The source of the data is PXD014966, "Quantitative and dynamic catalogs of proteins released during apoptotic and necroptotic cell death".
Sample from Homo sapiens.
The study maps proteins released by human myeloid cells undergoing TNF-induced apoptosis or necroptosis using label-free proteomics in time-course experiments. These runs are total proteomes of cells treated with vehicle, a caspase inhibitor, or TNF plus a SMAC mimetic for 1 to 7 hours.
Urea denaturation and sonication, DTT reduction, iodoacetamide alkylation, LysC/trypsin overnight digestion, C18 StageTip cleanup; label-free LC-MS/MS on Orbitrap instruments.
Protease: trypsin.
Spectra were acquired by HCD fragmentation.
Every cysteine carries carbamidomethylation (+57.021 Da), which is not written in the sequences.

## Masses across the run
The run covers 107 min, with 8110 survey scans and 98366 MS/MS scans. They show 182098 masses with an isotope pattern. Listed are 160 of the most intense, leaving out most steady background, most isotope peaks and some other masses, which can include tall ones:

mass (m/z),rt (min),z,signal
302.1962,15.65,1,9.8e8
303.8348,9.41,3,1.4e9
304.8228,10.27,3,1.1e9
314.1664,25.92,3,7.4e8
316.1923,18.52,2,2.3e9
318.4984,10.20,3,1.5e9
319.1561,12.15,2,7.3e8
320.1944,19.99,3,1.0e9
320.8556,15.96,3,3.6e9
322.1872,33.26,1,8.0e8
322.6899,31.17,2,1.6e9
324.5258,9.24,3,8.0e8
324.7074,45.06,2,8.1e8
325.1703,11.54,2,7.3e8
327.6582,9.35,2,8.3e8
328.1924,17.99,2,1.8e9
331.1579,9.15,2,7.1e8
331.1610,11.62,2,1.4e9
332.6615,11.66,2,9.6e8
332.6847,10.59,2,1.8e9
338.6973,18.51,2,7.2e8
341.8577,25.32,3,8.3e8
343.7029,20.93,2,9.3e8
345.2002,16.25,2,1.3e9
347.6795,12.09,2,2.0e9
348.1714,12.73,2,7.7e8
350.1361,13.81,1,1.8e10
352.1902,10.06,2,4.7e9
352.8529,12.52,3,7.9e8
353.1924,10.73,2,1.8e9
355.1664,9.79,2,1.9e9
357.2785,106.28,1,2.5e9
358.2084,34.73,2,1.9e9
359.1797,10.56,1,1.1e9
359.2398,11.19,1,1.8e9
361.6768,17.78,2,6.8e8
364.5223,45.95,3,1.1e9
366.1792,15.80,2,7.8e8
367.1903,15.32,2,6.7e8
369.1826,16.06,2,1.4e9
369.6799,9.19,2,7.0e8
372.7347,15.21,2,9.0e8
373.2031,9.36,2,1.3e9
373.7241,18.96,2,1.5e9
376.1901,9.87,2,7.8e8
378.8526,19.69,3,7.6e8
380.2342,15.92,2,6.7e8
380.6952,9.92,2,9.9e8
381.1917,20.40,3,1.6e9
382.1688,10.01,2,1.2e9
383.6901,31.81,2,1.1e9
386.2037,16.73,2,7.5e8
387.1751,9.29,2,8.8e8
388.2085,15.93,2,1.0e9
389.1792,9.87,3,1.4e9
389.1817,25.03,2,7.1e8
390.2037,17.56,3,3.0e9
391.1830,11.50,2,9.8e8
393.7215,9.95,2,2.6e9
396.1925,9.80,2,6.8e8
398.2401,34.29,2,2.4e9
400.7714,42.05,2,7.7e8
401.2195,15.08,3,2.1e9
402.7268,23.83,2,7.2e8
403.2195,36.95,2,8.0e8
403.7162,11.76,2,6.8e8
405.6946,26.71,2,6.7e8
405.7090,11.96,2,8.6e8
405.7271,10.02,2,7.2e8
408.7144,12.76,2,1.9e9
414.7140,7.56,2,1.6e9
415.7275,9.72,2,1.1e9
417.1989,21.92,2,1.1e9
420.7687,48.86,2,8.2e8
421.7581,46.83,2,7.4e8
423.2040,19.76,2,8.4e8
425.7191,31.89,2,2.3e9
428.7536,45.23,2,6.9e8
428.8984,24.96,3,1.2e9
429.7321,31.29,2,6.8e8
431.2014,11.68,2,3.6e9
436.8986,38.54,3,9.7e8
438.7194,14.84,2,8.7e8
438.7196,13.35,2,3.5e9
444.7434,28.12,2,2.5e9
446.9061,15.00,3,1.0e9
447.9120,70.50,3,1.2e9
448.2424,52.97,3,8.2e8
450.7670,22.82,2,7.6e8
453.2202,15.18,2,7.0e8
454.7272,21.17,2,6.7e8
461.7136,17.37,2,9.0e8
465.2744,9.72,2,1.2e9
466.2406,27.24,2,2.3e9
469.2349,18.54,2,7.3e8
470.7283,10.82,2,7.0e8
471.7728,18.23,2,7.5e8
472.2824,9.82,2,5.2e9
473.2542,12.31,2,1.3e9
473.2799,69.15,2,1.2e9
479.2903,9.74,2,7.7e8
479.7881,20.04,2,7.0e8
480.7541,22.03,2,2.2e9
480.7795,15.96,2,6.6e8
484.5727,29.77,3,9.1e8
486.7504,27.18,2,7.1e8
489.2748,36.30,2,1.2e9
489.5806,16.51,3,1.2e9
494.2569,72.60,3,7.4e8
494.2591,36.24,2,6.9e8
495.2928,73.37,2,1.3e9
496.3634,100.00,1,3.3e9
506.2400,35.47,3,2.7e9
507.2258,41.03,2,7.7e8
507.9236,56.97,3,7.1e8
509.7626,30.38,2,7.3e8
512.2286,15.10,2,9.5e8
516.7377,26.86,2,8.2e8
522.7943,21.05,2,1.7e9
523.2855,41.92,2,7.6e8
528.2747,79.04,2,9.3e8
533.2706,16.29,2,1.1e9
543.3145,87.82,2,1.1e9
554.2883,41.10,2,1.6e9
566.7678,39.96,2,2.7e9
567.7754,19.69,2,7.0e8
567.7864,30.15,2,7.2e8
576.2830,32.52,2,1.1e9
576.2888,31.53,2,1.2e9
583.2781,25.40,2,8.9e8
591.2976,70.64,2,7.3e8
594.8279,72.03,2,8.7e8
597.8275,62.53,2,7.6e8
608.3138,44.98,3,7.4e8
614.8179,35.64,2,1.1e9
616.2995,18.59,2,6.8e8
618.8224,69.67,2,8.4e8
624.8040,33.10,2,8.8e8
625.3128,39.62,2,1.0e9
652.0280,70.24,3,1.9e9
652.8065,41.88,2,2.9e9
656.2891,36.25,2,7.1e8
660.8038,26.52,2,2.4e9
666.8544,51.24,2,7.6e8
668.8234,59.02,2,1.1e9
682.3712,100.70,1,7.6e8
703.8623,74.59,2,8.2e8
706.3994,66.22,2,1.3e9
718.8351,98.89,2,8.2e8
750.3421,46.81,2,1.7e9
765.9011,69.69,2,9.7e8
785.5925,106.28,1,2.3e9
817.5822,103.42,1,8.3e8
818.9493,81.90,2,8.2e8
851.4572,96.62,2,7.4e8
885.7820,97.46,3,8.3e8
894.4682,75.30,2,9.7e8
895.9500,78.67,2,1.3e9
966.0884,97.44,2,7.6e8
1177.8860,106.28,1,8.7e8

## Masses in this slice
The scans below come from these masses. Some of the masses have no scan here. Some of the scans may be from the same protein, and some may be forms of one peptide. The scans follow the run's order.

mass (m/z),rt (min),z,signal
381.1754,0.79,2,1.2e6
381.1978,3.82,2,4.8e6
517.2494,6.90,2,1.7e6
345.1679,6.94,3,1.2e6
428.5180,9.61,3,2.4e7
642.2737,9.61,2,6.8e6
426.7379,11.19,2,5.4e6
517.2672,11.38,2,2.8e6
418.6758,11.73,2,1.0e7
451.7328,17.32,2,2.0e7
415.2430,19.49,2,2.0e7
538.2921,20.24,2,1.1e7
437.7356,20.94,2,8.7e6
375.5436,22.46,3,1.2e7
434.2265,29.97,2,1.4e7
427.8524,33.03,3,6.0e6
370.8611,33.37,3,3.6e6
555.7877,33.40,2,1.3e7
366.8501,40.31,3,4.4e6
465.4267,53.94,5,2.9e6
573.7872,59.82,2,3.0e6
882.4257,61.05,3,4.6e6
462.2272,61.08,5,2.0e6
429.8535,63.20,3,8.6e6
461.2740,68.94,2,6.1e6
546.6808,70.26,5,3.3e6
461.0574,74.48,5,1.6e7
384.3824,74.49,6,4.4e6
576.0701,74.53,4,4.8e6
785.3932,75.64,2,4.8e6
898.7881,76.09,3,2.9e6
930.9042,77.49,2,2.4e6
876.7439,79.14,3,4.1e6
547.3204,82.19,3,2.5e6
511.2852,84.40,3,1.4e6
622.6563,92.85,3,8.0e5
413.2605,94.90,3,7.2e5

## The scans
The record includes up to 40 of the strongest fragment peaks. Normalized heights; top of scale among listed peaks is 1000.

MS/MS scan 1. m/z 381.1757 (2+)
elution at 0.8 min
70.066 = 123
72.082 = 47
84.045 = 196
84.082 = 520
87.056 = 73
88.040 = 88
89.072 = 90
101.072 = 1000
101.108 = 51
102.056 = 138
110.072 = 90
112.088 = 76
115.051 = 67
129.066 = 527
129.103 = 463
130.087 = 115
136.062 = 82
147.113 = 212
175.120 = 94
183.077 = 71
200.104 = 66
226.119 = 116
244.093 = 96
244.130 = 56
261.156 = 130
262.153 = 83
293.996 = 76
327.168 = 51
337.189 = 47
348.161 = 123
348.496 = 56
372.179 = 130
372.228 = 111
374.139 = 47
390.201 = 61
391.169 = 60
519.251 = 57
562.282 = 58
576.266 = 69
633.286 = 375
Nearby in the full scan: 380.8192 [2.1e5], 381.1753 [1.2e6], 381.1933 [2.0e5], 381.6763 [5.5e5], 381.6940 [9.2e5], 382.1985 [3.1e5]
Proposed peptide: GAGGEENK - 0.99
Source protein: Signal recognition particle subunit SRP68 (SRP68, Q9UHB9)
Identified fragments: y1+ +K at 147.113, y2+ +N at 261.156, y3+ +E at 390.201, y5+ +GE at 576.266, y6+ +G at 633.286, b2+ +GA at 129.066, y1-H2O+ at 129.103, y1-NH3+ at 130.087, y2-NH3+ at 244.130, a2+ at 101.072, int. GG at 115.051, int. EN at 244.093, Imm-E-H2O at 84.045, Imm-K-NH3 at 84.082, Imm-N at 87.056, Imm-K at 101.108, Imm-E at 102.056

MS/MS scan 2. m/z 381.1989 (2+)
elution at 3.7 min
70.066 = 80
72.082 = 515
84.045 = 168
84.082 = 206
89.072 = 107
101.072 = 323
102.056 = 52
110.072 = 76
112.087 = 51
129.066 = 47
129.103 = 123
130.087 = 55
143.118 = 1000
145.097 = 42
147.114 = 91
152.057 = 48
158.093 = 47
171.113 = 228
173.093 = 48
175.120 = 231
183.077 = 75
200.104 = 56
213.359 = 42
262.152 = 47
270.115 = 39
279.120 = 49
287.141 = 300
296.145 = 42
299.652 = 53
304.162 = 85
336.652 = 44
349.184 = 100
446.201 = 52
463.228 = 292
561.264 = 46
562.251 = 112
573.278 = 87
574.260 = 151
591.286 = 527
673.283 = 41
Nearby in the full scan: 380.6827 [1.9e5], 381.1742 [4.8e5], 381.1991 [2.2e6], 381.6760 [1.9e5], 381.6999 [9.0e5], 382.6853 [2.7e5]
Proposed peptide: AVQNSSR - 0.98
Source protein: Protein LYRIC (MTDH, Q86UE4)
Identified fragments: y1+ +R at 175.120, y2+ +S at 262.152, y3+ +S at 349.184, y4+ +N at 463.228, y5+ +Q at 591.286, y5++ at 296.145, b2+ +AV at 171.113, y1-NH3+ at 158.093, y4-NH3+ at 446.201, y5-H2O+ at 573.278, y5-NH3+ at 574.260, y5-H2O++ at 287.141, a2+ at 143.118, Imm-V at 72.082, Imm-Q-NH3 at 84.045, Imm-Q at 101.072, Imm-R-NH3 at 112.087

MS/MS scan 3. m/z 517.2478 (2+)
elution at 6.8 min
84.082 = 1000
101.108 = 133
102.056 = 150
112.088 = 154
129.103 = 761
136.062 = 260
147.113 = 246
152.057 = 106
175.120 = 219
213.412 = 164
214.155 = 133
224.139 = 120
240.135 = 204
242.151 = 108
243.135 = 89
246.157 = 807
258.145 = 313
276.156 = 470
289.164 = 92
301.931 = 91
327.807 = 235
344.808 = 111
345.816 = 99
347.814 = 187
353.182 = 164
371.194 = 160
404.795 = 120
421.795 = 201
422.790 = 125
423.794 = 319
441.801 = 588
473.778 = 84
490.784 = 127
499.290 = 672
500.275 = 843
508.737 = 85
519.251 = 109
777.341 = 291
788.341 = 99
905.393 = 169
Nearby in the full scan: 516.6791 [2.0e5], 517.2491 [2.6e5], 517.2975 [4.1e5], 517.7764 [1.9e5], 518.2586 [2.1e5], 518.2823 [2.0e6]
Proposed peptide: KQEESADAR - 0.99
Source protein: Protein flightless-1 homolog (FLII, Q13045)
Identified fragments: y1+ +R at 175.120, y2+ +A at 246.157, y5+ +SAD at 519.251, y7+ +EE at 777.341, y8+ +Q at 905.393, b7+ at 788.341, b2-NH3+ at 240.135, a1+ at 101.108, parent-NH3++ at 508.737, Imm-K-NH3 at 84.082, Imm-E at 102.056, Imm-R-NH3 at 112.088

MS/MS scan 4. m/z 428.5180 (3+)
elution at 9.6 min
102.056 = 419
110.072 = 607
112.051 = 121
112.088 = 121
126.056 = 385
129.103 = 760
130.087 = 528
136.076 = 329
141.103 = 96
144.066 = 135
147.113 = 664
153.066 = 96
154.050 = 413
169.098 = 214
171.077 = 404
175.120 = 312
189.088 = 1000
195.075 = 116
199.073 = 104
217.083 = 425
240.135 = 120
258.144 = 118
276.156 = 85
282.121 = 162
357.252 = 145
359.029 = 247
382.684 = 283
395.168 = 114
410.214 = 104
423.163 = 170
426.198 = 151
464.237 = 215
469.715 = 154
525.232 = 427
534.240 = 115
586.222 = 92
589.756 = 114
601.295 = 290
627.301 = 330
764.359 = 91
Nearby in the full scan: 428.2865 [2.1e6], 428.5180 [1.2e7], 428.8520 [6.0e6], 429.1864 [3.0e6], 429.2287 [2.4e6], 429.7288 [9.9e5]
Proposed peptide: SEESSHYSTEK - 0.99
Source protein: Double-stranded RNA-specific adenosine deaminase (ADAR, P55265)
Identified fragments: y1+ +K at 147.113, y2+ +E at 276.156, y4+ +ST at 464.237, y5+ +Y at 627.301, y6+ +H at 764.359, y6++ at 382.684, y7++ +S at 426.198, y8++ +S at 469.715, y9++ +E at 534.240, b2+ +SE at 217.083, y1-H2O+ at 129.103, y1-NH3+ at 130.087, y2-H2O+ at 258.144, y9-H2O++ at 525.232, y10-H2O++ at 589.756, b2-H2O+ at 199.073, a2+ at 189.088, Imm-E at 102.056, Imm-H at 110.072, Imm-Y at 136.076

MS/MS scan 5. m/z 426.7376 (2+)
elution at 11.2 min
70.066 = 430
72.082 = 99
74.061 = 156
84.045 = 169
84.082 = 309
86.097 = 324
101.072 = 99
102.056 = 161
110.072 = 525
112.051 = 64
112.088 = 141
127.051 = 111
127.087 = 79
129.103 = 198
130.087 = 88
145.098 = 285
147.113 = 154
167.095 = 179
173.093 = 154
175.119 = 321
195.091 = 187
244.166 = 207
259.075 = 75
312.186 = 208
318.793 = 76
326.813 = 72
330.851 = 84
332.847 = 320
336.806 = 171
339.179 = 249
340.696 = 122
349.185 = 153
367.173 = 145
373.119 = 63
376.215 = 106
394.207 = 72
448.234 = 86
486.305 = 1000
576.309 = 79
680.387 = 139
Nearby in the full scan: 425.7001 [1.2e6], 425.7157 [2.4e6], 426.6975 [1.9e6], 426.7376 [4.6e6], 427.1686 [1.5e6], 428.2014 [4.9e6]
Proposed peptide: TAGHPLTR - 0.99
Source protein: Tyrosine-protein phosphatase non-receptor type 7 (PTPN7, P35236)
Identified fragments: y1+ +R at 175.119, y4+ +PLT at 486.305, y5++ +H at 312.186, y6+ +G at 680.387, y6++ at 340.696, y7++ +A at 376.215, b2+ +TA at 173.093, b4+ +GH at 367.173, a1+ at 74.061, a2+ at 145.098, a4+ at 339.179, Imm-P at 70.066, Imm-L/I at 86.097, Imm-H at 110.072, Imm-R-NH3 at 112.088

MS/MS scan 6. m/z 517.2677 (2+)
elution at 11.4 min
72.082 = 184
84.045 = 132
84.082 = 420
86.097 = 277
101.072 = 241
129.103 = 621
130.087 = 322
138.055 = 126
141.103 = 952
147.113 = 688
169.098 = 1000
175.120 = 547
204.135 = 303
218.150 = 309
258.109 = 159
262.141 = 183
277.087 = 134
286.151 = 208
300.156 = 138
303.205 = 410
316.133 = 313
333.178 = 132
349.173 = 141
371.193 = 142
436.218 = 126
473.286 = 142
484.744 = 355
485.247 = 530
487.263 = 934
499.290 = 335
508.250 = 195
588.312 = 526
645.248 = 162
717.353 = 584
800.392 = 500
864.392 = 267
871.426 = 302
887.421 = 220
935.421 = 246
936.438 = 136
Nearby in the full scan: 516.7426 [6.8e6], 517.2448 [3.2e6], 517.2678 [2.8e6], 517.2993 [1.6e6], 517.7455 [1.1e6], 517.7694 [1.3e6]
Proposed peptide: RVGGDVTSDK - 0.90
Source protein: Leucine--tRNA ligase, mitochondrial (LARS2, Q15031)
Identified fragments: y1+ +K at 147.113, y2+ +D at 262.141, y3+ +S at 349.173, b5+ at 485.247, b9+ at 887.421, y1-H2O+ at 129.103, y1-NH3+ at 130.087, Imm-V at 72.082, Imm-K-NH3 at 84.082

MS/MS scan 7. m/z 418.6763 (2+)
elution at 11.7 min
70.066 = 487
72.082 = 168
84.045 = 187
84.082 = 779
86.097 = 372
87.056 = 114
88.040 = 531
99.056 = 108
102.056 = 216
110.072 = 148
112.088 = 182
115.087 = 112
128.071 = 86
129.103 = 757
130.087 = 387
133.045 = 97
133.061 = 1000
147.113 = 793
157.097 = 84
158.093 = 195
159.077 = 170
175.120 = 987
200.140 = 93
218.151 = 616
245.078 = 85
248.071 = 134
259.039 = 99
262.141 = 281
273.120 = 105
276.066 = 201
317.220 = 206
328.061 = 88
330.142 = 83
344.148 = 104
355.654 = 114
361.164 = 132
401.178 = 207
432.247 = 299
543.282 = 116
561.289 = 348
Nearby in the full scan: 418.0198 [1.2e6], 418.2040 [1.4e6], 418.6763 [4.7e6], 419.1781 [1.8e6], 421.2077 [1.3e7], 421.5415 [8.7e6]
Proposed peptide: DCEDVAK - 0.99
Source protein: Armadillo repeat-containing protein 6 (ARMC6, Q6NXE6)
Identified fragments: y1+ +K at 147.113, y2+ +A at 218.151, y3+ +V at 317.220, y4+ +D at 432.247, y5+ +E at 561.289, y6++ +C at 361.164, b2+ +DC at 276.066, y1-H2O+ at 129.103, y1-NH3+ at 130.087, y2-H2O+ at 200.140, y5-H2O+ at 543.282, a1+ at 88.040, a2+ at 248.071, int. EDV at 344.148, Imm-V at 72.082, Imm-E-H2O at 84.045, Imm-K-NH3 at 84.082, Imm-E at 102.056, Imm-C(cam) at 133.045

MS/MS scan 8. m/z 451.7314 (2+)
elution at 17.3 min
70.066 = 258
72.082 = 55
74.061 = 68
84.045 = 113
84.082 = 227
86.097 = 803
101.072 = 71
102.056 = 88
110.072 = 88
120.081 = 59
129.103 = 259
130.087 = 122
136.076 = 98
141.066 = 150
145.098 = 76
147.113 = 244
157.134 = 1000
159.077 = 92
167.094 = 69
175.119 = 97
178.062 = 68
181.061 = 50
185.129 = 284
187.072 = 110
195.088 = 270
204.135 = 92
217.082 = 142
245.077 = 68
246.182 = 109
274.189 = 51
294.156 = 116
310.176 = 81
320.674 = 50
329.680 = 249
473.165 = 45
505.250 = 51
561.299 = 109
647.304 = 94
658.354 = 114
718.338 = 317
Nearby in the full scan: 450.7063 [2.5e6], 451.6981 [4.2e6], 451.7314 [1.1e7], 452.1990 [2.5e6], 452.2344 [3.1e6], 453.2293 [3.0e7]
Proposed peptide: AIAGNDDVK - 0.99
Source protein: Armadillo repeat-containing protein 6 (ARMC6, Q6NXE6)
Identified fragments: y1+ +K at 147.113, y2+ +V at 246.182, y6+ at 647.304, y7+ +A at 718.338, b2+ +AI at 185.129, y1-H2O+ at 129.103, y1-NH3+ at 130.087, a2+ at 157.134, Imm-V at 72.082, Imm-K-NH3 at 84.082, Imm-L/I at 86.097

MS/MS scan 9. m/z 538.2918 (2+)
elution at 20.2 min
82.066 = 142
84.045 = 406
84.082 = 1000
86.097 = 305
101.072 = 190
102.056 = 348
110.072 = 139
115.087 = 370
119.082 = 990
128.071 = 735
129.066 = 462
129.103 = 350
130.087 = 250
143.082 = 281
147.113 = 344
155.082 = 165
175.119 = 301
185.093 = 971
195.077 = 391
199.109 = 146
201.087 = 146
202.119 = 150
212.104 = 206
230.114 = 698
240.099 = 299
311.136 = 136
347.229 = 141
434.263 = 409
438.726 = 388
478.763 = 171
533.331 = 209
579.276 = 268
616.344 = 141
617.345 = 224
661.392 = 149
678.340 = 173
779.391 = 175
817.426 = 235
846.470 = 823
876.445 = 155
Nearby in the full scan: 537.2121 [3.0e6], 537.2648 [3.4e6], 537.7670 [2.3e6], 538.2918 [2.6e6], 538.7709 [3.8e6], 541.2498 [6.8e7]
Proposed peptide: TQGQQVSSLK - 0.99
Source protein: Enhancer of mRNA-decapping protein 3 (EDC3, Q96F86)
Identified fragments: y1+ +K at 147.113, y3+ +SL at 347.229, y4+ +S at 434.263, y5+ +V at 533.331, y6+ +Q at 661.392, y8+ +GQ at 846.470, b2+ +TQ at 230.114, y1-H2O+ at 129.103, y1-NH3+ at 130.087, y9-H2O++ at 478.763, b2-H2O+ at 212.104, a2+ at 202.119, Imm-Q-NH3 at 84.045, Imm-K-NH3 at 84.082, Imm-L/I at 86.097, Imm-Q at 101.072

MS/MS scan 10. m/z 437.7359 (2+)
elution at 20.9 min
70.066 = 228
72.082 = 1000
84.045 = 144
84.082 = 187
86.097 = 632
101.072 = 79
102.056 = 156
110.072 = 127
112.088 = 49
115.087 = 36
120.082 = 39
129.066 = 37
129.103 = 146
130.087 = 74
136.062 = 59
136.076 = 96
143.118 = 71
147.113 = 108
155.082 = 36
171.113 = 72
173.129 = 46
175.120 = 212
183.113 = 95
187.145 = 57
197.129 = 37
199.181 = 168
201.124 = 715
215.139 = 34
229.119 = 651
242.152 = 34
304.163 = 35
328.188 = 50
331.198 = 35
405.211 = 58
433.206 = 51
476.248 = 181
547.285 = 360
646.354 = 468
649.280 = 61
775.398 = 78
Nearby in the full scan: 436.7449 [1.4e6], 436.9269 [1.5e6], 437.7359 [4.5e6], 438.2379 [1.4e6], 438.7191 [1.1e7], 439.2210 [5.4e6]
Proposed peptide: VEVAATER - 0.99
Source protein: DNA polymerase alpha catalytic subunit (POLA1, P09884)
Identified fragments: y1+ +R at 175.120, y2+ +E at 304.163, y3+ +T at 405.211, y4+ +A at 476.248, y5+ +A at 547.285, y6+ +V at 646.354, y7+ +E at 775.398, b2+ +VE at 229.119, b3+ +V at 328.188, a2+ at 201.124, int. VA-CO at 143.118, int. VA at 171.113, int. VAA at 242.152, Imm-V at 72.082, Imm-E-H2O at 84.045, Imm-E at 102.056, Imm-R-NH3 at 112.088

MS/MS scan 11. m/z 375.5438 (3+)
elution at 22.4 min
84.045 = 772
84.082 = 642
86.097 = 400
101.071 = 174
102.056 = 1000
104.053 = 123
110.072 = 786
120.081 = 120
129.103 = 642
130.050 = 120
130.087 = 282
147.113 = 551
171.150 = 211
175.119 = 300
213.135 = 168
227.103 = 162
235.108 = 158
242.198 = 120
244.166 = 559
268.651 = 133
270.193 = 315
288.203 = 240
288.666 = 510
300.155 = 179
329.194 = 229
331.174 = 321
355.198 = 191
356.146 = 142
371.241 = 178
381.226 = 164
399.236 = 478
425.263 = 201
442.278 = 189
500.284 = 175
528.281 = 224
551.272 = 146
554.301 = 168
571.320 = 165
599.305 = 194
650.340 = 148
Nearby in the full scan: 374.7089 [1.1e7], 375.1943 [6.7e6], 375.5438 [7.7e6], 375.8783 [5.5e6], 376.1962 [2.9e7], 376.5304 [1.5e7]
Proposed peptide: RATLEEHLR - 0.99
Source protein: Centrosomal protein of 170 kDa (CEP170, Q5SW79)
Identified fragments: y1+ +R at 175.119, y2+ +L at 288.203, y3+ +H at 425.263, y3++ at 213.135, y4+ +E at 554.301, b3+ +RAT at 329.194, b4+ +L at 442.278, b5+ +E at 571.320, y2-H2O+ at 270.193, y4-H2O++ at 268.651, Imm-E-H2O at 84.045, Imm-L/I at 86.097, Imm-E at 102.056, Imm-H at 110.072

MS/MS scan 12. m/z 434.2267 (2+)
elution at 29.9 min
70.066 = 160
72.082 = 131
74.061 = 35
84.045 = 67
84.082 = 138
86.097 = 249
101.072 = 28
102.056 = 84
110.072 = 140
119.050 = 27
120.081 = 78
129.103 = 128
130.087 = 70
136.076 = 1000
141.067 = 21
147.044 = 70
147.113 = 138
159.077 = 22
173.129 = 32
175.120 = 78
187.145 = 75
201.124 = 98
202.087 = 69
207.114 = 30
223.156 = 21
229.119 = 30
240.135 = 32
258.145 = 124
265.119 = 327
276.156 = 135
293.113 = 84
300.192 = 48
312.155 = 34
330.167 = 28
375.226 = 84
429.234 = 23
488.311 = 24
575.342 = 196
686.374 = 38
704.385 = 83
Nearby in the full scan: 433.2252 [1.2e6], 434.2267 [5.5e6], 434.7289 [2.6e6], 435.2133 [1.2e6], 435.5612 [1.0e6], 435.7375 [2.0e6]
Proposed peptide: YESLVEK - 0.99
Source protein: Deoxycytidine kinase (DCK, P27707)
Identified fragments: y1+ +K at 147.113, y2+ +E at 276.156, y3+ +V at 375.226, y4+ +L at 488.311, y5+ +S at 575.342, y6+ +E at 704.385, b2+ +YE at 293.113, y1-H2O+ at 129.103, y1-NH3+ at 130.087, y2-H2O+ at 258.145, y6-H2O+ at 686.374, a2+ at 265.119, int. SL-CO at 173.129, int. SL at 201.124, int. VE at 229.119, int. SLV at 300.192, int. ESL-H2O at 312.155, int. ESL at 330.167, int. ESLV at 429.234, Imm-V at 72.082, Imm-E-H2O at 84.045, Imm-K-NH3 at 84.082, Imm-L/I at 86.097, Imm-E at 102.056, Imm-Y at 136.076

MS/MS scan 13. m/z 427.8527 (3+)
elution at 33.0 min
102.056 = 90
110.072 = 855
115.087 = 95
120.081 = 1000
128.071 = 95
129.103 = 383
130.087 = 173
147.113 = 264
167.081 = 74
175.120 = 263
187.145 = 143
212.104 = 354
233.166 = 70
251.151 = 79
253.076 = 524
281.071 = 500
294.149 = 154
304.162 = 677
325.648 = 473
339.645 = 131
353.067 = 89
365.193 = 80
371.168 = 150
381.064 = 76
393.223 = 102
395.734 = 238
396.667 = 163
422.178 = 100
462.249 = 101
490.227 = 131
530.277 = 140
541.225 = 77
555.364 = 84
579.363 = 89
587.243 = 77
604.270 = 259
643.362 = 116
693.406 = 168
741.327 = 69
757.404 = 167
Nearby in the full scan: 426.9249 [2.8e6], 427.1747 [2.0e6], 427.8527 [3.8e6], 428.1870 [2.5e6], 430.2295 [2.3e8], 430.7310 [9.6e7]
Proposed peptide: no reliable match

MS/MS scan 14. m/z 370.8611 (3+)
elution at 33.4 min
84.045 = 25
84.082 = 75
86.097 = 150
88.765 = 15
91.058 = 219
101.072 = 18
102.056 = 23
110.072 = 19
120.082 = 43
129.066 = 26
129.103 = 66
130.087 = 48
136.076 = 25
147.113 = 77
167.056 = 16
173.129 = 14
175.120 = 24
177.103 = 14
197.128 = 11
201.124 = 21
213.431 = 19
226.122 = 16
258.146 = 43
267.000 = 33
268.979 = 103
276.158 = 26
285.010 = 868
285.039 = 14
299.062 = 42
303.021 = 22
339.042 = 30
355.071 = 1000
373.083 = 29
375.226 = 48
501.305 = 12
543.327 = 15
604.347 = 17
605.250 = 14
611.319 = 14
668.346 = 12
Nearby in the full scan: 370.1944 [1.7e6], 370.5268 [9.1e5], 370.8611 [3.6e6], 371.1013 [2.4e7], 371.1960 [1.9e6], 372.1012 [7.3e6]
Compared with scan 12, the neutral mass is about 243.12 Da heavier. The peaks in common include that scan's y1+, y2+ and y3+.
Proposed peptide: DKYESLVEK - 0.90
Source protein: Deoxycytidine kinase (DCK, P27707)
Identified fragments: y1+ +K at 147.113, y2+ +E at 276.158, y3+ +V at 375.226, y1-H2O+ at 129.103, y1-NH3+ at 130.087, y2-H2O+ at 258.146, b2-H2O+ at 226.122, b5-H2O+ at 605.250, Imm-E-H2O at 84.045, Imm-K-NH3 at 84.082, Imm-L/I at 86.097, Imm-E at 102.056, Imm-Y at 136.076

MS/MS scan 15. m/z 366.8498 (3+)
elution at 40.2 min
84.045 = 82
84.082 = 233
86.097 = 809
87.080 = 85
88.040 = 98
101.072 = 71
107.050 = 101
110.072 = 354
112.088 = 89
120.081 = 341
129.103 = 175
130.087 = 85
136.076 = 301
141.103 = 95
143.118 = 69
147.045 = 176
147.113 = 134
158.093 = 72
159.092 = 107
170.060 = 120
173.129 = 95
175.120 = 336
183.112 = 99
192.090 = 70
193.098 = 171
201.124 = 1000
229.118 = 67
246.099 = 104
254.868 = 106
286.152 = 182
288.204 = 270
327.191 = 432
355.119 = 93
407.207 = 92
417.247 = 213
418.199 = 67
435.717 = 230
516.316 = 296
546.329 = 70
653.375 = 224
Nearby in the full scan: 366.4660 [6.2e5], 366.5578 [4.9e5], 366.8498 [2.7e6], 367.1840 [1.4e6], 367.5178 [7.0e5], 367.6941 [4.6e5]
Proposed peptide: DLGCHVELR - 0.99
Source protein: Armadillo repeat-containing protein 6 (ARMC6, Q6NXE6)
Identified fragments: y1+ +R at 175.120, y2+ +L at 288.204, y3+ +E at 417.247, y4+ +V at 516.316, y5+ +H at 653.375, y5++ at 327.191, y6++ +C at 407.207, y7++ +G at 435.717, b2+ +DL at 229.118, y1-NH3+ at 158.093, a1+ at 88.040, a2+ at 201.124, int. GCH at 355.119, Imm-E-H2O at 84.045, Imm-L/I at 86.097, Imm-H at 110.072, Imm-R-NH3 at 112.088

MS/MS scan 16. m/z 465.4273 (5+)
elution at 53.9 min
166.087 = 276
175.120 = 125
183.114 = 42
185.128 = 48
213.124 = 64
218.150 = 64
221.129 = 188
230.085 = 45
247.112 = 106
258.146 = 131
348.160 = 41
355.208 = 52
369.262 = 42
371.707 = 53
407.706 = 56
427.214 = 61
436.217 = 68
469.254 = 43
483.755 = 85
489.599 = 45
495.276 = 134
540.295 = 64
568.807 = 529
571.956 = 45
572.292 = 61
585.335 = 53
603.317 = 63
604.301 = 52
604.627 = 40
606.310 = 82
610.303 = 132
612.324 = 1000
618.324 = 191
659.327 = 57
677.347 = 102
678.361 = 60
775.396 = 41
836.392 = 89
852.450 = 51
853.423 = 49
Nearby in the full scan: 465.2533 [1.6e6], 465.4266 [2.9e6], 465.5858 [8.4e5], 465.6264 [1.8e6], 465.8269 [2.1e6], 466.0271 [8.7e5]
Proposed peptide: VM[Oxidation]TFDDDIRVPFGHAHNHAK - 0.99
Source protein: Armadillo repeat-containing protein 6 (ARMC6, Q6NXE6)
Identified fragments: y2+ +AK at 218.150, y3+ +H at 355.208, y4+ +N at 469.254, y5+ +H at 606.310, y6+ +A at 677.347, y7++ +H at 407.706, y8++ +G at 436.217, y13+++ at 495.276, y15+++ +DD at 571.956, y16+++ +D at 610.303, y17+++ +F at 659.327, b2+ +VM[Oxidation] at 247.112, b3+ +T at 348.160, b2-CH4SO+ at 183.114, int. IRV at 369.262, y15+++ isotope at 572.292

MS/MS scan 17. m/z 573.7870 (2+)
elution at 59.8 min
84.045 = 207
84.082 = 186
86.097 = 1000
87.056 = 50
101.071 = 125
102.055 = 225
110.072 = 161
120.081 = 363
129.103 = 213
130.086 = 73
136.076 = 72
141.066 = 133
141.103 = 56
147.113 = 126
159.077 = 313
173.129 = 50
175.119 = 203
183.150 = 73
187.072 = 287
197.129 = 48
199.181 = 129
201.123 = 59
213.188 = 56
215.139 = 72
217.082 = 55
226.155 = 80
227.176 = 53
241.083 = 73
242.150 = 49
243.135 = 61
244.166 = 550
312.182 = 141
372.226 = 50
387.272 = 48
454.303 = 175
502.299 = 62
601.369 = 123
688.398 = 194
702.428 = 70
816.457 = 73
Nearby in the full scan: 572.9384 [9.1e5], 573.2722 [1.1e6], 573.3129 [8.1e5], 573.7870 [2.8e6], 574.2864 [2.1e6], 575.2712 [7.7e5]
Proposed peptide: GEEETFPIPK - 0.99
Source protein: Rho-associated protein kinase 1 (ROCK1, Q13464)
Identified fragments: y1+ +K at 147.113, y2+ +P at 244.166, y4+ +PI at 454.303, y5+ +F at 601.369, b2+ +GE at 187.072, y1-H2O+ at 129.103, y1-NH3+ at 130.086, y2-H2O+ at 226.155, a2+ at 159.077, Imm-E-H2O at 84.045, Imm-K-NH3 at 84.082, Imm-L/I at 86.097, Imm-E at 102.055, Imm-F at 120.081

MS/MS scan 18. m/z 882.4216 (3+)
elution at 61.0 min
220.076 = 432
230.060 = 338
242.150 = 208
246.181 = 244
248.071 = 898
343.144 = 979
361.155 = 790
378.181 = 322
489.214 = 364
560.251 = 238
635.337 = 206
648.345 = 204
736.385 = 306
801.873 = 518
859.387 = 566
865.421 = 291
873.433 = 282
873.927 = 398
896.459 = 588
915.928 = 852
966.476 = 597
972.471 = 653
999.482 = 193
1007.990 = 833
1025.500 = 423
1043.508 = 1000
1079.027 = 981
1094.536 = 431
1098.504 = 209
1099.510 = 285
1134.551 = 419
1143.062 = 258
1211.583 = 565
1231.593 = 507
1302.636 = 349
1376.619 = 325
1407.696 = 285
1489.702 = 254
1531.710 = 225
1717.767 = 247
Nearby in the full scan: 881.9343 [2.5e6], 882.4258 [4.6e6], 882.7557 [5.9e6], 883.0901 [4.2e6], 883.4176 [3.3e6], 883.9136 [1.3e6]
Proposed peptide: CSLQAAAILDANDAHQTETSSSQVK - 0.99
Source protein: Signal recognition particle subunit SRP68 (SRP68, Q9UHB9)
Identified fragments: y2+ +VK at 246.181, y6+ at 635.337, y7+ +T at 736.385, y8+ +E at 865.421, y9+ +T at 966.476, y10+ +Q at 1094.536, y11+ +H at 1231.593, y12+ +A at 1302.636, y14+ +ND at 1531.710, y15++ +A at 801.873, y16+ +D at 1717.767, y16++ at 859.387, y17++ +L at 915.928, y18++ +I at 972.471, y19++ +A at 1007.990, y21++ +AA at 1079.027, y22++ +Q at 1143.062, b2+ +CS at 248.071, b3+ +L at 361.155, b4+ +Q at 489.214, b5+ +A at 560.251, y19-NH3++ at 999.482, y22-NH3++ at 1134.551, b2-H2O+ at 230.060, b3-H2O+ at 343.144, b12-NH3+ at 1211.583, a2+ at 220.076, int. LQ at 242.150

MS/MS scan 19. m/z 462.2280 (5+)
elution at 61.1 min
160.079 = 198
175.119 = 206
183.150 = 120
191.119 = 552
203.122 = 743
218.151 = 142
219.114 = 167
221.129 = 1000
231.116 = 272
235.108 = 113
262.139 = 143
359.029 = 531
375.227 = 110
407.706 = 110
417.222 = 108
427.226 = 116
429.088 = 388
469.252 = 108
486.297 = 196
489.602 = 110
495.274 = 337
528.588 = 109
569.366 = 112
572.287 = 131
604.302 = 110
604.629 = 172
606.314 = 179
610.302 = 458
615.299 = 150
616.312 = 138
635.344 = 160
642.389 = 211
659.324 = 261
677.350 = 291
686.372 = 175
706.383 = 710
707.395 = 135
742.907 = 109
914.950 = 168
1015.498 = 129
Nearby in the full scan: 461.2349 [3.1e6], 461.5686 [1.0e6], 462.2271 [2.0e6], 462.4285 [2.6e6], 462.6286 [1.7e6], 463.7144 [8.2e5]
Against scan 16, this peptide measures about 16.00 Da lighter. The peaks in common include scan 16's y2+, y4+, y5+, y6+, y7++, y13+++, y16+++ and y17+++. Shifted by that mass: scan 16's b2+ to 231.116.
Proposed peptide: VMTFDDDIRVPFGHAHNHAK - 0.90
Source protein: Armadillo repeat-containing protein 6 (ARMC6, Q6NXE6)
Identified fragments: y2+ +AK at 218.151, y4+ +NH at 469.252, y5+ +H at 606.314, y6+ +A at 677.350, y7++ +H at 407.706, y13+++ at 495.274, y16++ +DDD at 914.950, y16+++ at 610.302, y17+++ +F at 659.324, b2+ +VM at 231.116, a2+ at 203.122

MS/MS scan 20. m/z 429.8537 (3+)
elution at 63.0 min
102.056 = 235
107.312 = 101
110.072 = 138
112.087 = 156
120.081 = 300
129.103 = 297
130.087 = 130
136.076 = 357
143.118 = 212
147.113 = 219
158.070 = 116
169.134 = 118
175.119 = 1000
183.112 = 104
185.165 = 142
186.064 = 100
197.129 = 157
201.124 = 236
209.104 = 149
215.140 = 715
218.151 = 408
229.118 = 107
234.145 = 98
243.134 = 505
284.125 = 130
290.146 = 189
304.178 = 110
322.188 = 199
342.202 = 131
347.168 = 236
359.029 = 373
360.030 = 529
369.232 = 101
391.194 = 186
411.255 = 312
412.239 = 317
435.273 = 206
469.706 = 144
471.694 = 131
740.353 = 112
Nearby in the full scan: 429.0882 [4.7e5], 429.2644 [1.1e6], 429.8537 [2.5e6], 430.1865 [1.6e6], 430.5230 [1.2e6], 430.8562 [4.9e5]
Proposed peptide: unknown

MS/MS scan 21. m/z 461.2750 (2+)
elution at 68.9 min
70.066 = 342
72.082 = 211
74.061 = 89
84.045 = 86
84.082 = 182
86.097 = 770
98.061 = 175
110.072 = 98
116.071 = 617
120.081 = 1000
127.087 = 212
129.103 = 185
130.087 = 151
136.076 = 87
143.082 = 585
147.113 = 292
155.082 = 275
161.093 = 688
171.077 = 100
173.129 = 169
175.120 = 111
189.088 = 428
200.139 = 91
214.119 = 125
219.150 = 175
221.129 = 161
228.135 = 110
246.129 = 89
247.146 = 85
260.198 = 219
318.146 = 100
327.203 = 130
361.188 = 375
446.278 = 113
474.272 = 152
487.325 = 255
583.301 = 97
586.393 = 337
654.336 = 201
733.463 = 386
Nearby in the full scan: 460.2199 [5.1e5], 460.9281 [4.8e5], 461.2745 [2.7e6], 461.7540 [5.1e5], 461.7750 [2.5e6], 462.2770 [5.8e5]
Proposed peptide: STFVNILK - 0.99
Source protein: Deoxycytidine kinase (DCK, P27707)
Identified fragments: y1+ +K at 147.113, y2+ +L at 260.198, y4+ +NI at 487.325, y5+ +V at 586.393, y6+ +F at 733.463, b2+ +ST at 189.088, y1-H2O+ at 129.103, y1-NH3+ at 130.087, b2-H2O+ at 171.077, b3-H2O+ at 318.146, a2+ at 161.093, int. NI-CO at 200.139, int. VN at 214.119, int. FV-CO at 219.150, int. NI at 228.135, int. FV at 247.146, int. VNI at 327.203, int. FVN at 361.188, int. FVNI at 474.272, Imm-V at 72.082, Imm-T at 74.061, Imm-K-NH3 at 84.082, Imm-L/I at 86.097, Imm-F at 120.081

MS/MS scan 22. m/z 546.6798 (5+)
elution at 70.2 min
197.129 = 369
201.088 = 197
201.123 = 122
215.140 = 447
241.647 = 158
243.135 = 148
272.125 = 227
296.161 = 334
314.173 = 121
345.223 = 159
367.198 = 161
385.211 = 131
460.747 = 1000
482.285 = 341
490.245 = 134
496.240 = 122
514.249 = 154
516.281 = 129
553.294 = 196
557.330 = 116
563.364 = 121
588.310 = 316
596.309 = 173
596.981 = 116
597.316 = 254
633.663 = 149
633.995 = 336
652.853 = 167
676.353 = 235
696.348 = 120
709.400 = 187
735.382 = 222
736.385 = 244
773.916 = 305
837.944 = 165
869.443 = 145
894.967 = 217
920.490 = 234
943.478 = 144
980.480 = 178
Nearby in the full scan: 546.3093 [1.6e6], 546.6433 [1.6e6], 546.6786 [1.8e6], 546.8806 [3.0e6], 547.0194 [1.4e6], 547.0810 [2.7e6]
Proposed peptide: EIAAELGEQNQELIRDPFGHHVAR - 0.99
Source protein: Nucleolar protein 9 (NOP9, Q86U38)
Identified fragments: y3+ +VAR at 345.223, y4+ +H at 482.285, y4++ at 241.647, y6+ +GH at 676.353, y8+ +PF at 920.490, y8++ at 460.747, y10++ +RD at 596.309, y11++ +I at 652.853, y12++ +L at 709.400, y13++ +E at 773.916, y13+++ at 516.281, y14++ +Q at 837.944, y15++ +N at 894.967, y15+++ at 596.981, b2+ +EI at 243.135, b3+ +A at 314.173, b4+ +A at 385.211, b5+ +E at 514.249, b3-H2O+ at 296.161, b4-H2O+ at 367.198, b5-H2O+ at 496.240, a2+ at 215.140, int. AE at 201.088, int. AAE at 272.125

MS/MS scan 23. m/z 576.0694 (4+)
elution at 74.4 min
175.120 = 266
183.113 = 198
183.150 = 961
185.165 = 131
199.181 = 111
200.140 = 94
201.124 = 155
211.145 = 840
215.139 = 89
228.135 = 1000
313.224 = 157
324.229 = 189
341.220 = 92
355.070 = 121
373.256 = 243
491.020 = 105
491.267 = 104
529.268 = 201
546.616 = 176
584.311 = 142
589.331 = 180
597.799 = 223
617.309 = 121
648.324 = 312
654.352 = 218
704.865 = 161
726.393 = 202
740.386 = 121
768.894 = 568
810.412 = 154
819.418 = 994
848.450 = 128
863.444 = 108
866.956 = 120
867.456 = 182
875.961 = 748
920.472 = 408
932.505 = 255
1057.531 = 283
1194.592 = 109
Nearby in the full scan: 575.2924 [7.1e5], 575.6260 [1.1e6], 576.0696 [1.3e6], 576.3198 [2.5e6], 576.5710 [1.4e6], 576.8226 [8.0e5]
Proposed peptide: AGVLPLLTGAITHHGHHTDVVR - 0.99
Source protein: Armadillo repeat-containing protein 6 (ARMC6, Q6NXE6)
Identified fragments: y1+ +R at 175.120, y3+ +VV at 373.256, y5+ +TD at 589.331, y6+ +H at 726.393, y7+ +H at 863.444, y8+ +G at 920.472, y9+ +H at 1057.531, y9++ at 529.268, y10+ +H at 1194.592, y10++ at 597.799, y11++ +T at 648.324, y12++ +I at 704.865, y13++ +A at 740.386, y14++ +G at 768.894, y15++ +T at 819.418, y15+++ at 546.616, y16++ +L at 875.961, y16+++ at 584.311, y17++ +L at 932.505, y18+++ +P at 654.352, b3+ +AGV at 228.135, b4+ +L at 341.220, y15-H2O++ at 810.412, y16-H2O++ at 866.956, a3+ at 200.140, a4+ at 313.224, int. LP-CO at 183.150, int. LP at 211.145, int. LT at 215.139, int. LPL at 324.229, y16-H2O++ isotope at 867.456

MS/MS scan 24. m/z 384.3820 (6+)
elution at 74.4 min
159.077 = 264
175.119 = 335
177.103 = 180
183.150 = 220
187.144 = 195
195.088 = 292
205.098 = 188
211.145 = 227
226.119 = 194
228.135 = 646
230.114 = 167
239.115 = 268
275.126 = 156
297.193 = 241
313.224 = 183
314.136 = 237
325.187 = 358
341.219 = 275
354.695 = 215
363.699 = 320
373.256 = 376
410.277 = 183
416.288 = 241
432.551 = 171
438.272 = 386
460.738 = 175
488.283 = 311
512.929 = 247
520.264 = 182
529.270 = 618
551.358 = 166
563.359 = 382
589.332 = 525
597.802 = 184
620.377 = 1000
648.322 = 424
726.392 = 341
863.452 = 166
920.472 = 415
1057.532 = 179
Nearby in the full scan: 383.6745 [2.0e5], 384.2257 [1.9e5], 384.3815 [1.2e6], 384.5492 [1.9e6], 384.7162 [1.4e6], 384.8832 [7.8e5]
Same neutral mass as scan 23, at another charge and at about the same time. The peaks in common include that scan's y5+, y6+, y7+, y8+, y9+, y9++, y10++ and y11++.
Proposed peptide: AGVLPLLTGAITHHGHHTDVVR - 0.99
Source protein: Armadillo repeat-containing protein 6 (ARMC6, Q6NXE6)
Identified fragments: y1+ +R at 175.119, y3+ +VV at 373.256, y4+ +D at 488.283, y5+ +T at 589.332, y6+ +H at 726.392, y6++ at 363.699, y7+ +H at 863.452, y8+ +G at 920.472, y8++ at 460.738, y9+ +H at 1057.532, y9++ at 529.270, y10++ +H at 597.802, y11++ +T at 648.322, y11+++ at 432.551, y14+++ +GAI at 512.929, b3+ +AGV at 228.135, b4+ +L at 341.219, b5+ +P at 438.272, b6+ +L at 551.358, y6-H2O++ at 354.695, y9-H2O++ at 520.264, a4+ at 313.224, a5+ at 410.277, int. TG at 159.077, int. LP-CO at 183.150, int. HG at 195.088, int. LP at 211.145, int. TGA at 230.114, int. TH at 239.115, int. HH at 275.126

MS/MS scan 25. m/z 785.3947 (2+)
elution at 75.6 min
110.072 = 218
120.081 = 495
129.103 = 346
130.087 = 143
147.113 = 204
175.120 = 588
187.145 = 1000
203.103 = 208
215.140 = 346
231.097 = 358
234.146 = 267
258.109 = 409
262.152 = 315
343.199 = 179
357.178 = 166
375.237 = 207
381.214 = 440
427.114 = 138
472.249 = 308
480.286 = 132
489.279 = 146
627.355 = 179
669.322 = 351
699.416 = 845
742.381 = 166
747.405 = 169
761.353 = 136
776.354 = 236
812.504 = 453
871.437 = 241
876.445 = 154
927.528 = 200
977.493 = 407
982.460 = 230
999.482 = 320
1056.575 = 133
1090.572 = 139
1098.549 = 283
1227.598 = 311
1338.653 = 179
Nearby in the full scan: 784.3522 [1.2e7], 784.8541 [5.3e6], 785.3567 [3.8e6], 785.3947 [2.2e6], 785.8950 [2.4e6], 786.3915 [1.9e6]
Proposed peptide: TLQEVQEDFVFSK - 0.99
Source protein: Lysosomal-trafficking regulator (LYST, Q99698)
Identified fragments: y1+ +K at 147.113, y2+ +S at 234.146, y3+ +F at 381.214, y4+ +V at 480.286, y5+ +F at 627.355, y6+ +D at 742.381, y7+ +E at 871.437, y8+ +Q at 999.482, y9+ +V at 1098.549, y10+ +E at 1227.598, b2+ +TL at 215.140, b3+ +Q at 343.199, b4+ +E at 472.249, y1-H2O+ at 129.103, y1-NH3+ at 130.087, y8-NH3+ at 982.460, y11-H2O++ at 669.322, a2+ at 187.145, int. QE at 258.109, int. QEV at 357.178, Imm-F at 120.081

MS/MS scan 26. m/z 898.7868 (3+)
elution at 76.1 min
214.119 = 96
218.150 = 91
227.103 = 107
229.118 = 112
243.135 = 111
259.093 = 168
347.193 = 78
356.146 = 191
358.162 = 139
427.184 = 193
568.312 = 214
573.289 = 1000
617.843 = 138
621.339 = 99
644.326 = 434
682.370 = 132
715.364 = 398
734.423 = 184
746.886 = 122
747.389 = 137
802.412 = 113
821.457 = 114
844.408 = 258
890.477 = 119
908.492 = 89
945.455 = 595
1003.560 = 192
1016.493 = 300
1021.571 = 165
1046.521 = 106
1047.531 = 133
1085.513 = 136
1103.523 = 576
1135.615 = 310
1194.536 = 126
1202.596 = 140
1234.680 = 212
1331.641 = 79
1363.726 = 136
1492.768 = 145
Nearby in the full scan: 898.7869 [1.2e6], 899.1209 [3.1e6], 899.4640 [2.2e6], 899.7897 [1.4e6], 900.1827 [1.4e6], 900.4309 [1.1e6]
Proposed peptide: LELQHISSINVEEVSATEAAPEEAK - 0.99
Source protein: Lysosomal-trafficking regulator (LYST, Q99698)
Identified fragments: y2+ +AK at 218.150, y3+ +E at 347.193, y5+ +PE at 573.289, y6+ +A at 644.326, y7+ +A at 715.364, y8+ +E at 844.408, y9+ +T at 945.455, y10+ +A at 1016.493, y11+ +S at 1103.523, y12+ +V at 1202.596, y13+ +E at 1331.641, b2+ +LE at 243.135, b5+ +LQH at 621.339, b6+ +I at 734.423, b7+ +S at 821.457, b8+ +S at 908.492, b9+ +I at 1021.571, b10+ +N at 1135.615, b10++ at 568.312, b11+ +V at 1234.680, b11++ at 617.843, b12+ +E at 1363.726, b12++ at 682.370, b13+ +E at 1492.768, b13++ at 746.886, y11-H2O+ at 1085.513, b8-H2O+ at 890.477, b9-H2O+ at 1003.560, int. NV at 214.119, int. PE at 227.103, int. VE at 229.118, int. EE at 259.093, int. PEE at 356.146, int. VEE at 358.162, int. APEE at 427.184, b13++ isotope at 747.389

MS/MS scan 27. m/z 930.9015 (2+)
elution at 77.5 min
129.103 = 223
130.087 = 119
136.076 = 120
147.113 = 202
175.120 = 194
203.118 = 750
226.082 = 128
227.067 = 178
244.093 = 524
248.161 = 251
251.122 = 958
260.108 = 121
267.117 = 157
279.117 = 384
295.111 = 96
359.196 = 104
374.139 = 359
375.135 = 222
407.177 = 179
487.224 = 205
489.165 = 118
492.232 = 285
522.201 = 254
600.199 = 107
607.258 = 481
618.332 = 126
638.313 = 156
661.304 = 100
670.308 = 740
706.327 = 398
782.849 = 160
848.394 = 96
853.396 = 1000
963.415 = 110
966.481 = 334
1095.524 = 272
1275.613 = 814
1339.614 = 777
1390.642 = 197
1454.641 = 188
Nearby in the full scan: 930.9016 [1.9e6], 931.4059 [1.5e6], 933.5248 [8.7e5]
Proposed peptide: FMQDPM[Oxidation]EIFVDDETK - 0.99
Source protein: Spliceosome RNA helicase DDX39B (DDX39B, Q13838)
Identified fragments: y1+ +K at 147.113, y2+ +T at 248.161, y4+ +DE at 492.232, y5+ +D at 607.258, y6+ +V at 706.327, y7+ +F at 853.396, y8+ +I at 966.481, y9+ +E at 1095.524, y11+ +PM[Oxidation] at 1339.614, y11++ at 670.308, y12+ +D at 1454.641, b2+ +FM at 279.117, b3+ +Q at 407.177, b4+ +D at 522.201, y1-H2O+ at 129.103, y1-NH3+ at 130.087, y3-H2O+ at 359.196, y11-CH4SO+ at 1275.613, y11-CH4SO++ at 638.313, y11-H2O++ at 661.304, y12-CH4SO+ at 1390.642, y13-H2O++ at 782.849, a2+ at 251.122, int. QD at 244.093, int. MQ at 260.108, int. PM[Oxidation]E at 374.139, int. MQD at 375.135, int. PM[Oxidation]EI at 487.224, int. DPM[Oxidation]E at 489.165

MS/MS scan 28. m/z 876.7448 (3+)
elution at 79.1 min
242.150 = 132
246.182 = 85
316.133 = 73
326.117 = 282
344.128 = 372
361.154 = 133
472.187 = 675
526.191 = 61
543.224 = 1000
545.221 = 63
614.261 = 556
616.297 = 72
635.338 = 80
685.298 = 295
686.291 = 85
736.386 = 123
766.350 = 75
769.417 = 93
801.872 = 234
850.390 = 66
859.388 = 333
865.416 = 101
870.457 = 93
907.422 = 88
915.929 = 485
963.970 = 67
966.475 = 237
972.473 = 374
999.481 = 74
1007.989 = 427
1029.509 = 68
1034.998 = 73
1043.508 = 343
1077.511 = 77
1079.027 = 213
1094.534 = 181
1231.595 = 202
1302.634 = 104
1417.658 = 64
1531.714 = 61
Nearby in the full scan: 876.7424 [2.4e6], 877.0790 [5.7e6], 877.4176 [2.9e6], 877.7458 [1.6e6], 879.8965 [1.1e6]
Proposed peptide: CSLQ[Ammonia-loss]AAAILDANDAHQTETSSSQVK - 0.50 or anything else - 0.50
Source protein: Signal recognition particle subunit SRP68 (SRP68, Q9UHB9), if the peptide is right
Identified fragments: y2+ +VK at 246.182, y6+ at 635.338, y7+ +T at 736.386, y9+ +TE at 966.475, y10+ +Q at 1094.534, y11+ +H at 1231.595, y11++ at 616.297, y12+ +A at 1302.634, y13+ +D at 1417.658, y14+ +N at 1531.714, y14++ at 766.350, y15++ +A at 801.872, y16++ +D at 859.388, y17++ +L at 915.929, y18++ +I at 972.473, y19++ +A at 1007.989, y20++ +A at 1043.508, y21++ +A at 1079.027, b3+ +CSL at 361.154, b4+ +Q[Ammonia-loss] at 472.187, b5+ +A at 543.224, b6+ +A at 614.261, b7+ +A at 685.298, y10-NH3+ at 1077.511, y17-NH3++ at 907.422, y19-NH3++ at 999.481, y20-NH3++ at 1034.998

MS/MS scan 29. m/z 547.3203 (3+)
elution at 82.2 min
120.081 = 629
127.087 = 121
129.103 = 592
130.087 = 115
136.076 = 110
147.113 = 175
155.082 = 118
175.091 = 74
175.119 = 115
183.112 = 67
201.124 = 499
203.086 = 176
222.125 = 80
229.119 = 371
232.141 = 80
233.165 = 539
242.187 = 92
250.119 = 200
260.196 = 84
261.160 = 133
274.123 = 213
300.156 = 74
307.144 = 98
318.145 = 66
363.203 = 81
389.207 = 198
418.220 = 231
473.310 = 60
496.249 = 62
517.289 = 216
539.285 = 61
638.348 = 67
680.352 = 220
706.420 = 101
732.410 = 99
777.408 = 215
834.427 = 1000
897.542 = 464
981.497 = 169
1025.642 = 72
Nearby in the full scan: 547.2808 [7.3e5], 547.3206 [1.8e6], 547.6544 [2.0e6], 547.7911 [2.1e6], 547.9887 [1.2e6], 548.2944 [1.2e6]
Proposed peptide: VEAMALKPDLVNVIK - 0.99
Source protein: DNA polymerase alpha catalytic subunit (POLA1, P09884)
Identified fragments: y1+ +K at 147.113, y2+ +I at 260.196, y4+ +NV at 473.310, y8+ at 897.542, y9+ +K at 1025.642, y13++ at 706.420, b2+ +VE at 229.119, b3+ +A at 300.156, y1-H2O+ at 129.103, y1-NH3+ at 130.087, y2-H2O+ at 242.187, b7-H2O++ at 363.203, a2+ at 201.124, int. AMA at 274.123, int. PDLVN at 539.285

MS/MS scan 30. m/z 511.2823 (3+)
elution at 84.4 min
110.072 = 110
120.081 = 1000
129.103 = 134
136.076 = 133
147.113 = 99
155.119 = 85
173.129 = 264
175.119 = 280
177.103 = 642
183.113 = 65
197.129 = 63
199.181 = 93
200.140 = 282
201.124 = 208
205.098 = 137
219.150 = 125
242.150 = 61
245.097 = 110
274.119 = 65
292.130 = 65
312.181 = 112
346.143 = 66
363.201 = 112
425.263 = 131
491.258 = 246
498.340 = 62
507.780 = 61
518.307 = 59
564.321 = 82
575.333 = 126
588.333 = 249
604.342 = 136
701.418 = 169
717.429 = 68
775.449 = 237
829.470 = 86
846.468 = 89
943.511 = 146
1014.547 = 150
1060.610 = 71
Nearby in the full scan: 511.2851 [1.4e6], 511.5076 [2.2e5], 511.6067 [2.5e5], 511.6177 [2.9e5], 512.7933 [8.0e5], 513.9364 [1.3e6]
Proposed peptide: GFSLLANQLYLHR - 0.99
Source protein: Lysosomal-trafficking regulator (LYST, Q99698)
Identified fragments: y1+ +R at 175.119, y2+ +H at 312.181, y3+ +L at 425.263, y4+ +Y at 588.333, y5+ +L at 701.418, y6+ +Q at 829.470, y7+ +N at 943.511, y8+ +A at 1014.547, y8++ at 507.780, y9++ +L at 564.321, b2+ +GF at 205.098, b3+ +S at 292.130, b3-H2O+ at 274.119, a2+ at 177.103, int. SL-CO at 173.129, int. SL-H2O at 183.113, int. SL at 201.124, int. QL at 242.150, Imm-H at 110.072, Imm-F at 120.081, Imm-Y at 136.076

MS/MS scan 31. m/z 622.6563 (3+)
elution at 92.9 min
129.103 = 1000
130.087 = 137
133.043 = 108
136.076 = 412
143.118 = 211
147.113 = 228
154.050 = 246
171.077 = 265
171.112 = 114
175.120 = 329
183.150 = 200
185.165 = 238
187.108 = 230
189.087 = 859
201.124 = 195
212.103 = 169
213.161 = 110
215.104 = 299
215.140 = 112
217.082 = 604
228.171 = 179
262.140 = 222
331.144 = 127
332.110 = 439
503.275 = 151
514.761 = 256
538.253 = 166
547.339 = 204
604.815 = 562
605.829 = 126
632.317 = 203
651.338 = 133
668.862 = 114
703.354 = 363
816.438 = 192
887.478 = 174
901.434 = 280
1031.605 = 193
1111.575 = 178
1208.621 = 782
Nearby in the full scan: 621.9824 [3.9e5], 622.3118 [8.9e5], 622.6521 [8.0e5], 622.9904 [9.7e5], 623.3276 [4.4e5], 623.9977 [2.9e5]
Proposed peptide: SEDVVKPPLSYLFEDK - 0.99
Source protein: Lysosomal-trafficking regulator (LYST, Q99698)
Identified fragments: y1+ +K at 147.113, y2+ +D at 262.140, y4+ +FE at 538.253, y5+ +L at 651.338, y7+ +SY at 901.434, y9+ +PL at 1111.575, y10+ +P at 1208.621, y10++ at 604.815, y11++ +K at 668.862, b2+ +SE at 217.082, b3+ +D at 332.110, y1-H2O+ at 129.103, y1-NH3+ at 130.087, y14-H2O++ at 816.438, a2+ at 189.087, int. DV-CO at 187.108, int. LS at 201.124, int. DV at 215.104, int. VK at 228.171, Imm-Y at 136.076
Likely also present: AVCMLSNTTAIAEAWAR, charge 3, m/z 622.31; its peaks: b2+ at 171.112, y1+ at 175.120, b3+ at 331.144, y4+ at 503.275, y5+ at 632.317, y6+ at 703.354, y8+ at 887.478

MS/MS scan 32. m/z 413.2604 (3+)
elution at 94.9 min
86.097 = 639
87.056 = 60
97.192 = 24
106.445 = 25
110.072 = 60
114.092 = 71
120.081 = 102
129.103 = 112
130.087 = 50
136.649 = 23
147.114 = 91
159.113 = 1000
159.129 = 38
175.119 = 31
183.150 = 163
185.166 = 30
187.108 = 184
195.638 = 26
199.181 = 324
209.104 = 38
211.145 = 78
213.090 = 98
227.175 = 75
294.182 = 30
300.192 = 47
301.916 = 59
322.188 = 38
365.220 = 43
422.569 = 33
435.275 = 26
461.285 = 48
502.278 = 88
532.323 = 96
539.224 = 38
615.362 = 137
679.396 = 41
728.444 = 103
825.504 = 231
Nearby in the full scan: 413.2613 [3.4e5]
Proposed peptide: SVIIPLLHAFK - 0.99
Source protein: Lysosomal-trafficking regulator (LYST, Q99698)
Identified fragments: y1+ +K at 147.114, y2+ +F at 294.182, y3+ +A at 365.220, y4+ +H at 502.278, y5+ +L at 615.362, y6+ +L at 728.444, y7+ +P at 825.504, b2+ +SV at 187.108, b3+ +I at 300.192, y1-H2O+ at 129.103, y1-NH3+ at 130.087, y8-NH3++ at 461.285, a2+ at 159.113, int. IP-CO at 183.150, int. II-CO at 199.181, int. HA at 209.104, int. IP at 211.145, int. II at 227.175, int. LHA at 322.188, int. LLHA at 435.275, int. PLLHA at 532.323, int. PLLHAF at 679.396, Imm-L/I at 86.097, Imm-H at 110.072, Imm-F at 120.081

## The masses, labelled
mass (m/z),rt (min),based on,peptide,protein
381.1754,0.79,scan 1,GAGGEENK,SRP68
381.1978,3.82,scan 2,AVQNSSR,MTDH
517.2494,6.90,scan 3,KQEESADAR,FLII
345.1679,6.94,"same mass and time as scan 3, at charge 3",KQEESADAR,FLII
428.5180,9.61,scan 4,SEESSHYSTEK,ADAR
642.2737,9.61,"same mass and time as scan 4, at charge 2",SEESSHYSTEK,ADAR
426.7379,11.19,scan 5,TAGHPLTR,PTPN7
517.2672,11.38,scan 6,RVGGDVTSDK,LARS2
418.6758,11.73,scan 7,DCEDVAK,ARMC6
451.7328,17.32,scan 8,AIAGNDDVK,ARMC6
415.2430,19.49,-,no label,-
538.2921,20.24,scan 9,TQGQQVSSLK,EDC3
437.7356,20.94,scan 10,VEVAATER,POLA1
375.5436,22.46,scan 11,RATLEEHLR,CEP170
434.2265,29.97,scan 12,YESLVEK,DCK
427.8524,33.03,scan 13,no label,-
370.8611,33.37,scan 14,DKYESLVEK,DCK
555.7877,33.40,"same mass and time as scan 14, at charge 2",DKYESLVEK,DCK
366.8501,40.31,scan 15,DLGCHVELR,ARMC6
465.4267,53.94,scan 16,VM[Oxidation]TFDDDIRVPFGHAHNHAK,ARMC6
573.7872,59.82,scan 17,GEEETFPIPK,ROCK1
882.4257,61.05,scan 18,CSLQAAAILDANDAHQTETSSSQVK,SRP68
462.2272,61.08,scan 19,VMTFDDDIRVPFGHAHNHAK,ARMC6
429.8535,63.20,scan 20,no label,-
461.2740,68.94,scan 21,STFVNILK,DCK
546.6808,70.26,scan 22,EIAAELGEQNQELIRDPFGHHVAR,NOP9
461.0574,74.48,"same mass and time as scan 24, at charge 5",AGVLPLLTGAITHHGHHTDVVR,ARMC6
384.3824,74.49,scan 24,AGVLPLLTGAITHHGHHTDVVR,ARMC6
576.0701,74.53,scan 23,AGVLPLLTGAITHHGHHTDVVR,ARMC6
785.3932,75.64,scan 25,TLQEVQEDFVFSK,LYST
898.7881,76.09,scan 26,LELQHISSINVEEVSATEAAPEEAK,LYST
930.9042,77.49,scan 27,FMQDPM[Oxidation]EIFVDDETK,DDX39B
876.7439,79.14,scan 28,CSLQ[Ammonia-loss]AAAILDANDAHQTETSSSQVK (only a guess),"SRP68, if the peptide is right"
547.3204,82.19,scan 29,VEAMALKPDLVNVIK,POLA1
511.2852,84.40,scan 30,GFSLLANQLYLHR,LYST
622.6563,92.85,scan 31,SEDVVKPPLSYLFEDK,LYST
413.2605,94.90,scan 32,SVIIPLLHAFK,LYST

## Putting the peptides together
- Scans 1 and 18: 2 peptides of Signal recognition particle subunit SRP68 (SRP68, Q9UHB9). These scans cover residues 32-39 and 525-549 of its 627 residues. Scan 28 may belong here too.
- Scans 7, 8, 15, 16, 19, 23 and 24: 5 peptides of Armadillo repeat-containing protein 6 (ARMC6, Q6NXE6). These scans cover residues 219-240, 248-267, 353-361, 470-476 and 481-489 of its 501 residues.
- Scans 10 and 29: 2 peptides of DNA polymerase alpha catalytic subunit (POLA1, P09884). These scans cover residues 516-530 and 609-616 of its 1462 residues.
- Scans 12, 14 and 21: 3 peptides of Deoxycytidine kinase (DCK, P27707). These scans cover residues 35-42 and 244-252 of its 260 residues.
- Scans 25, 26, 30, 31 and 32: 5 peptides of Lysosomal-trafficking regulator (LYST, Q99698). These scans cover residues 381-393, 590-600, 1065-1089, 2375-2387 and 2981-2996 of its 3801 residues.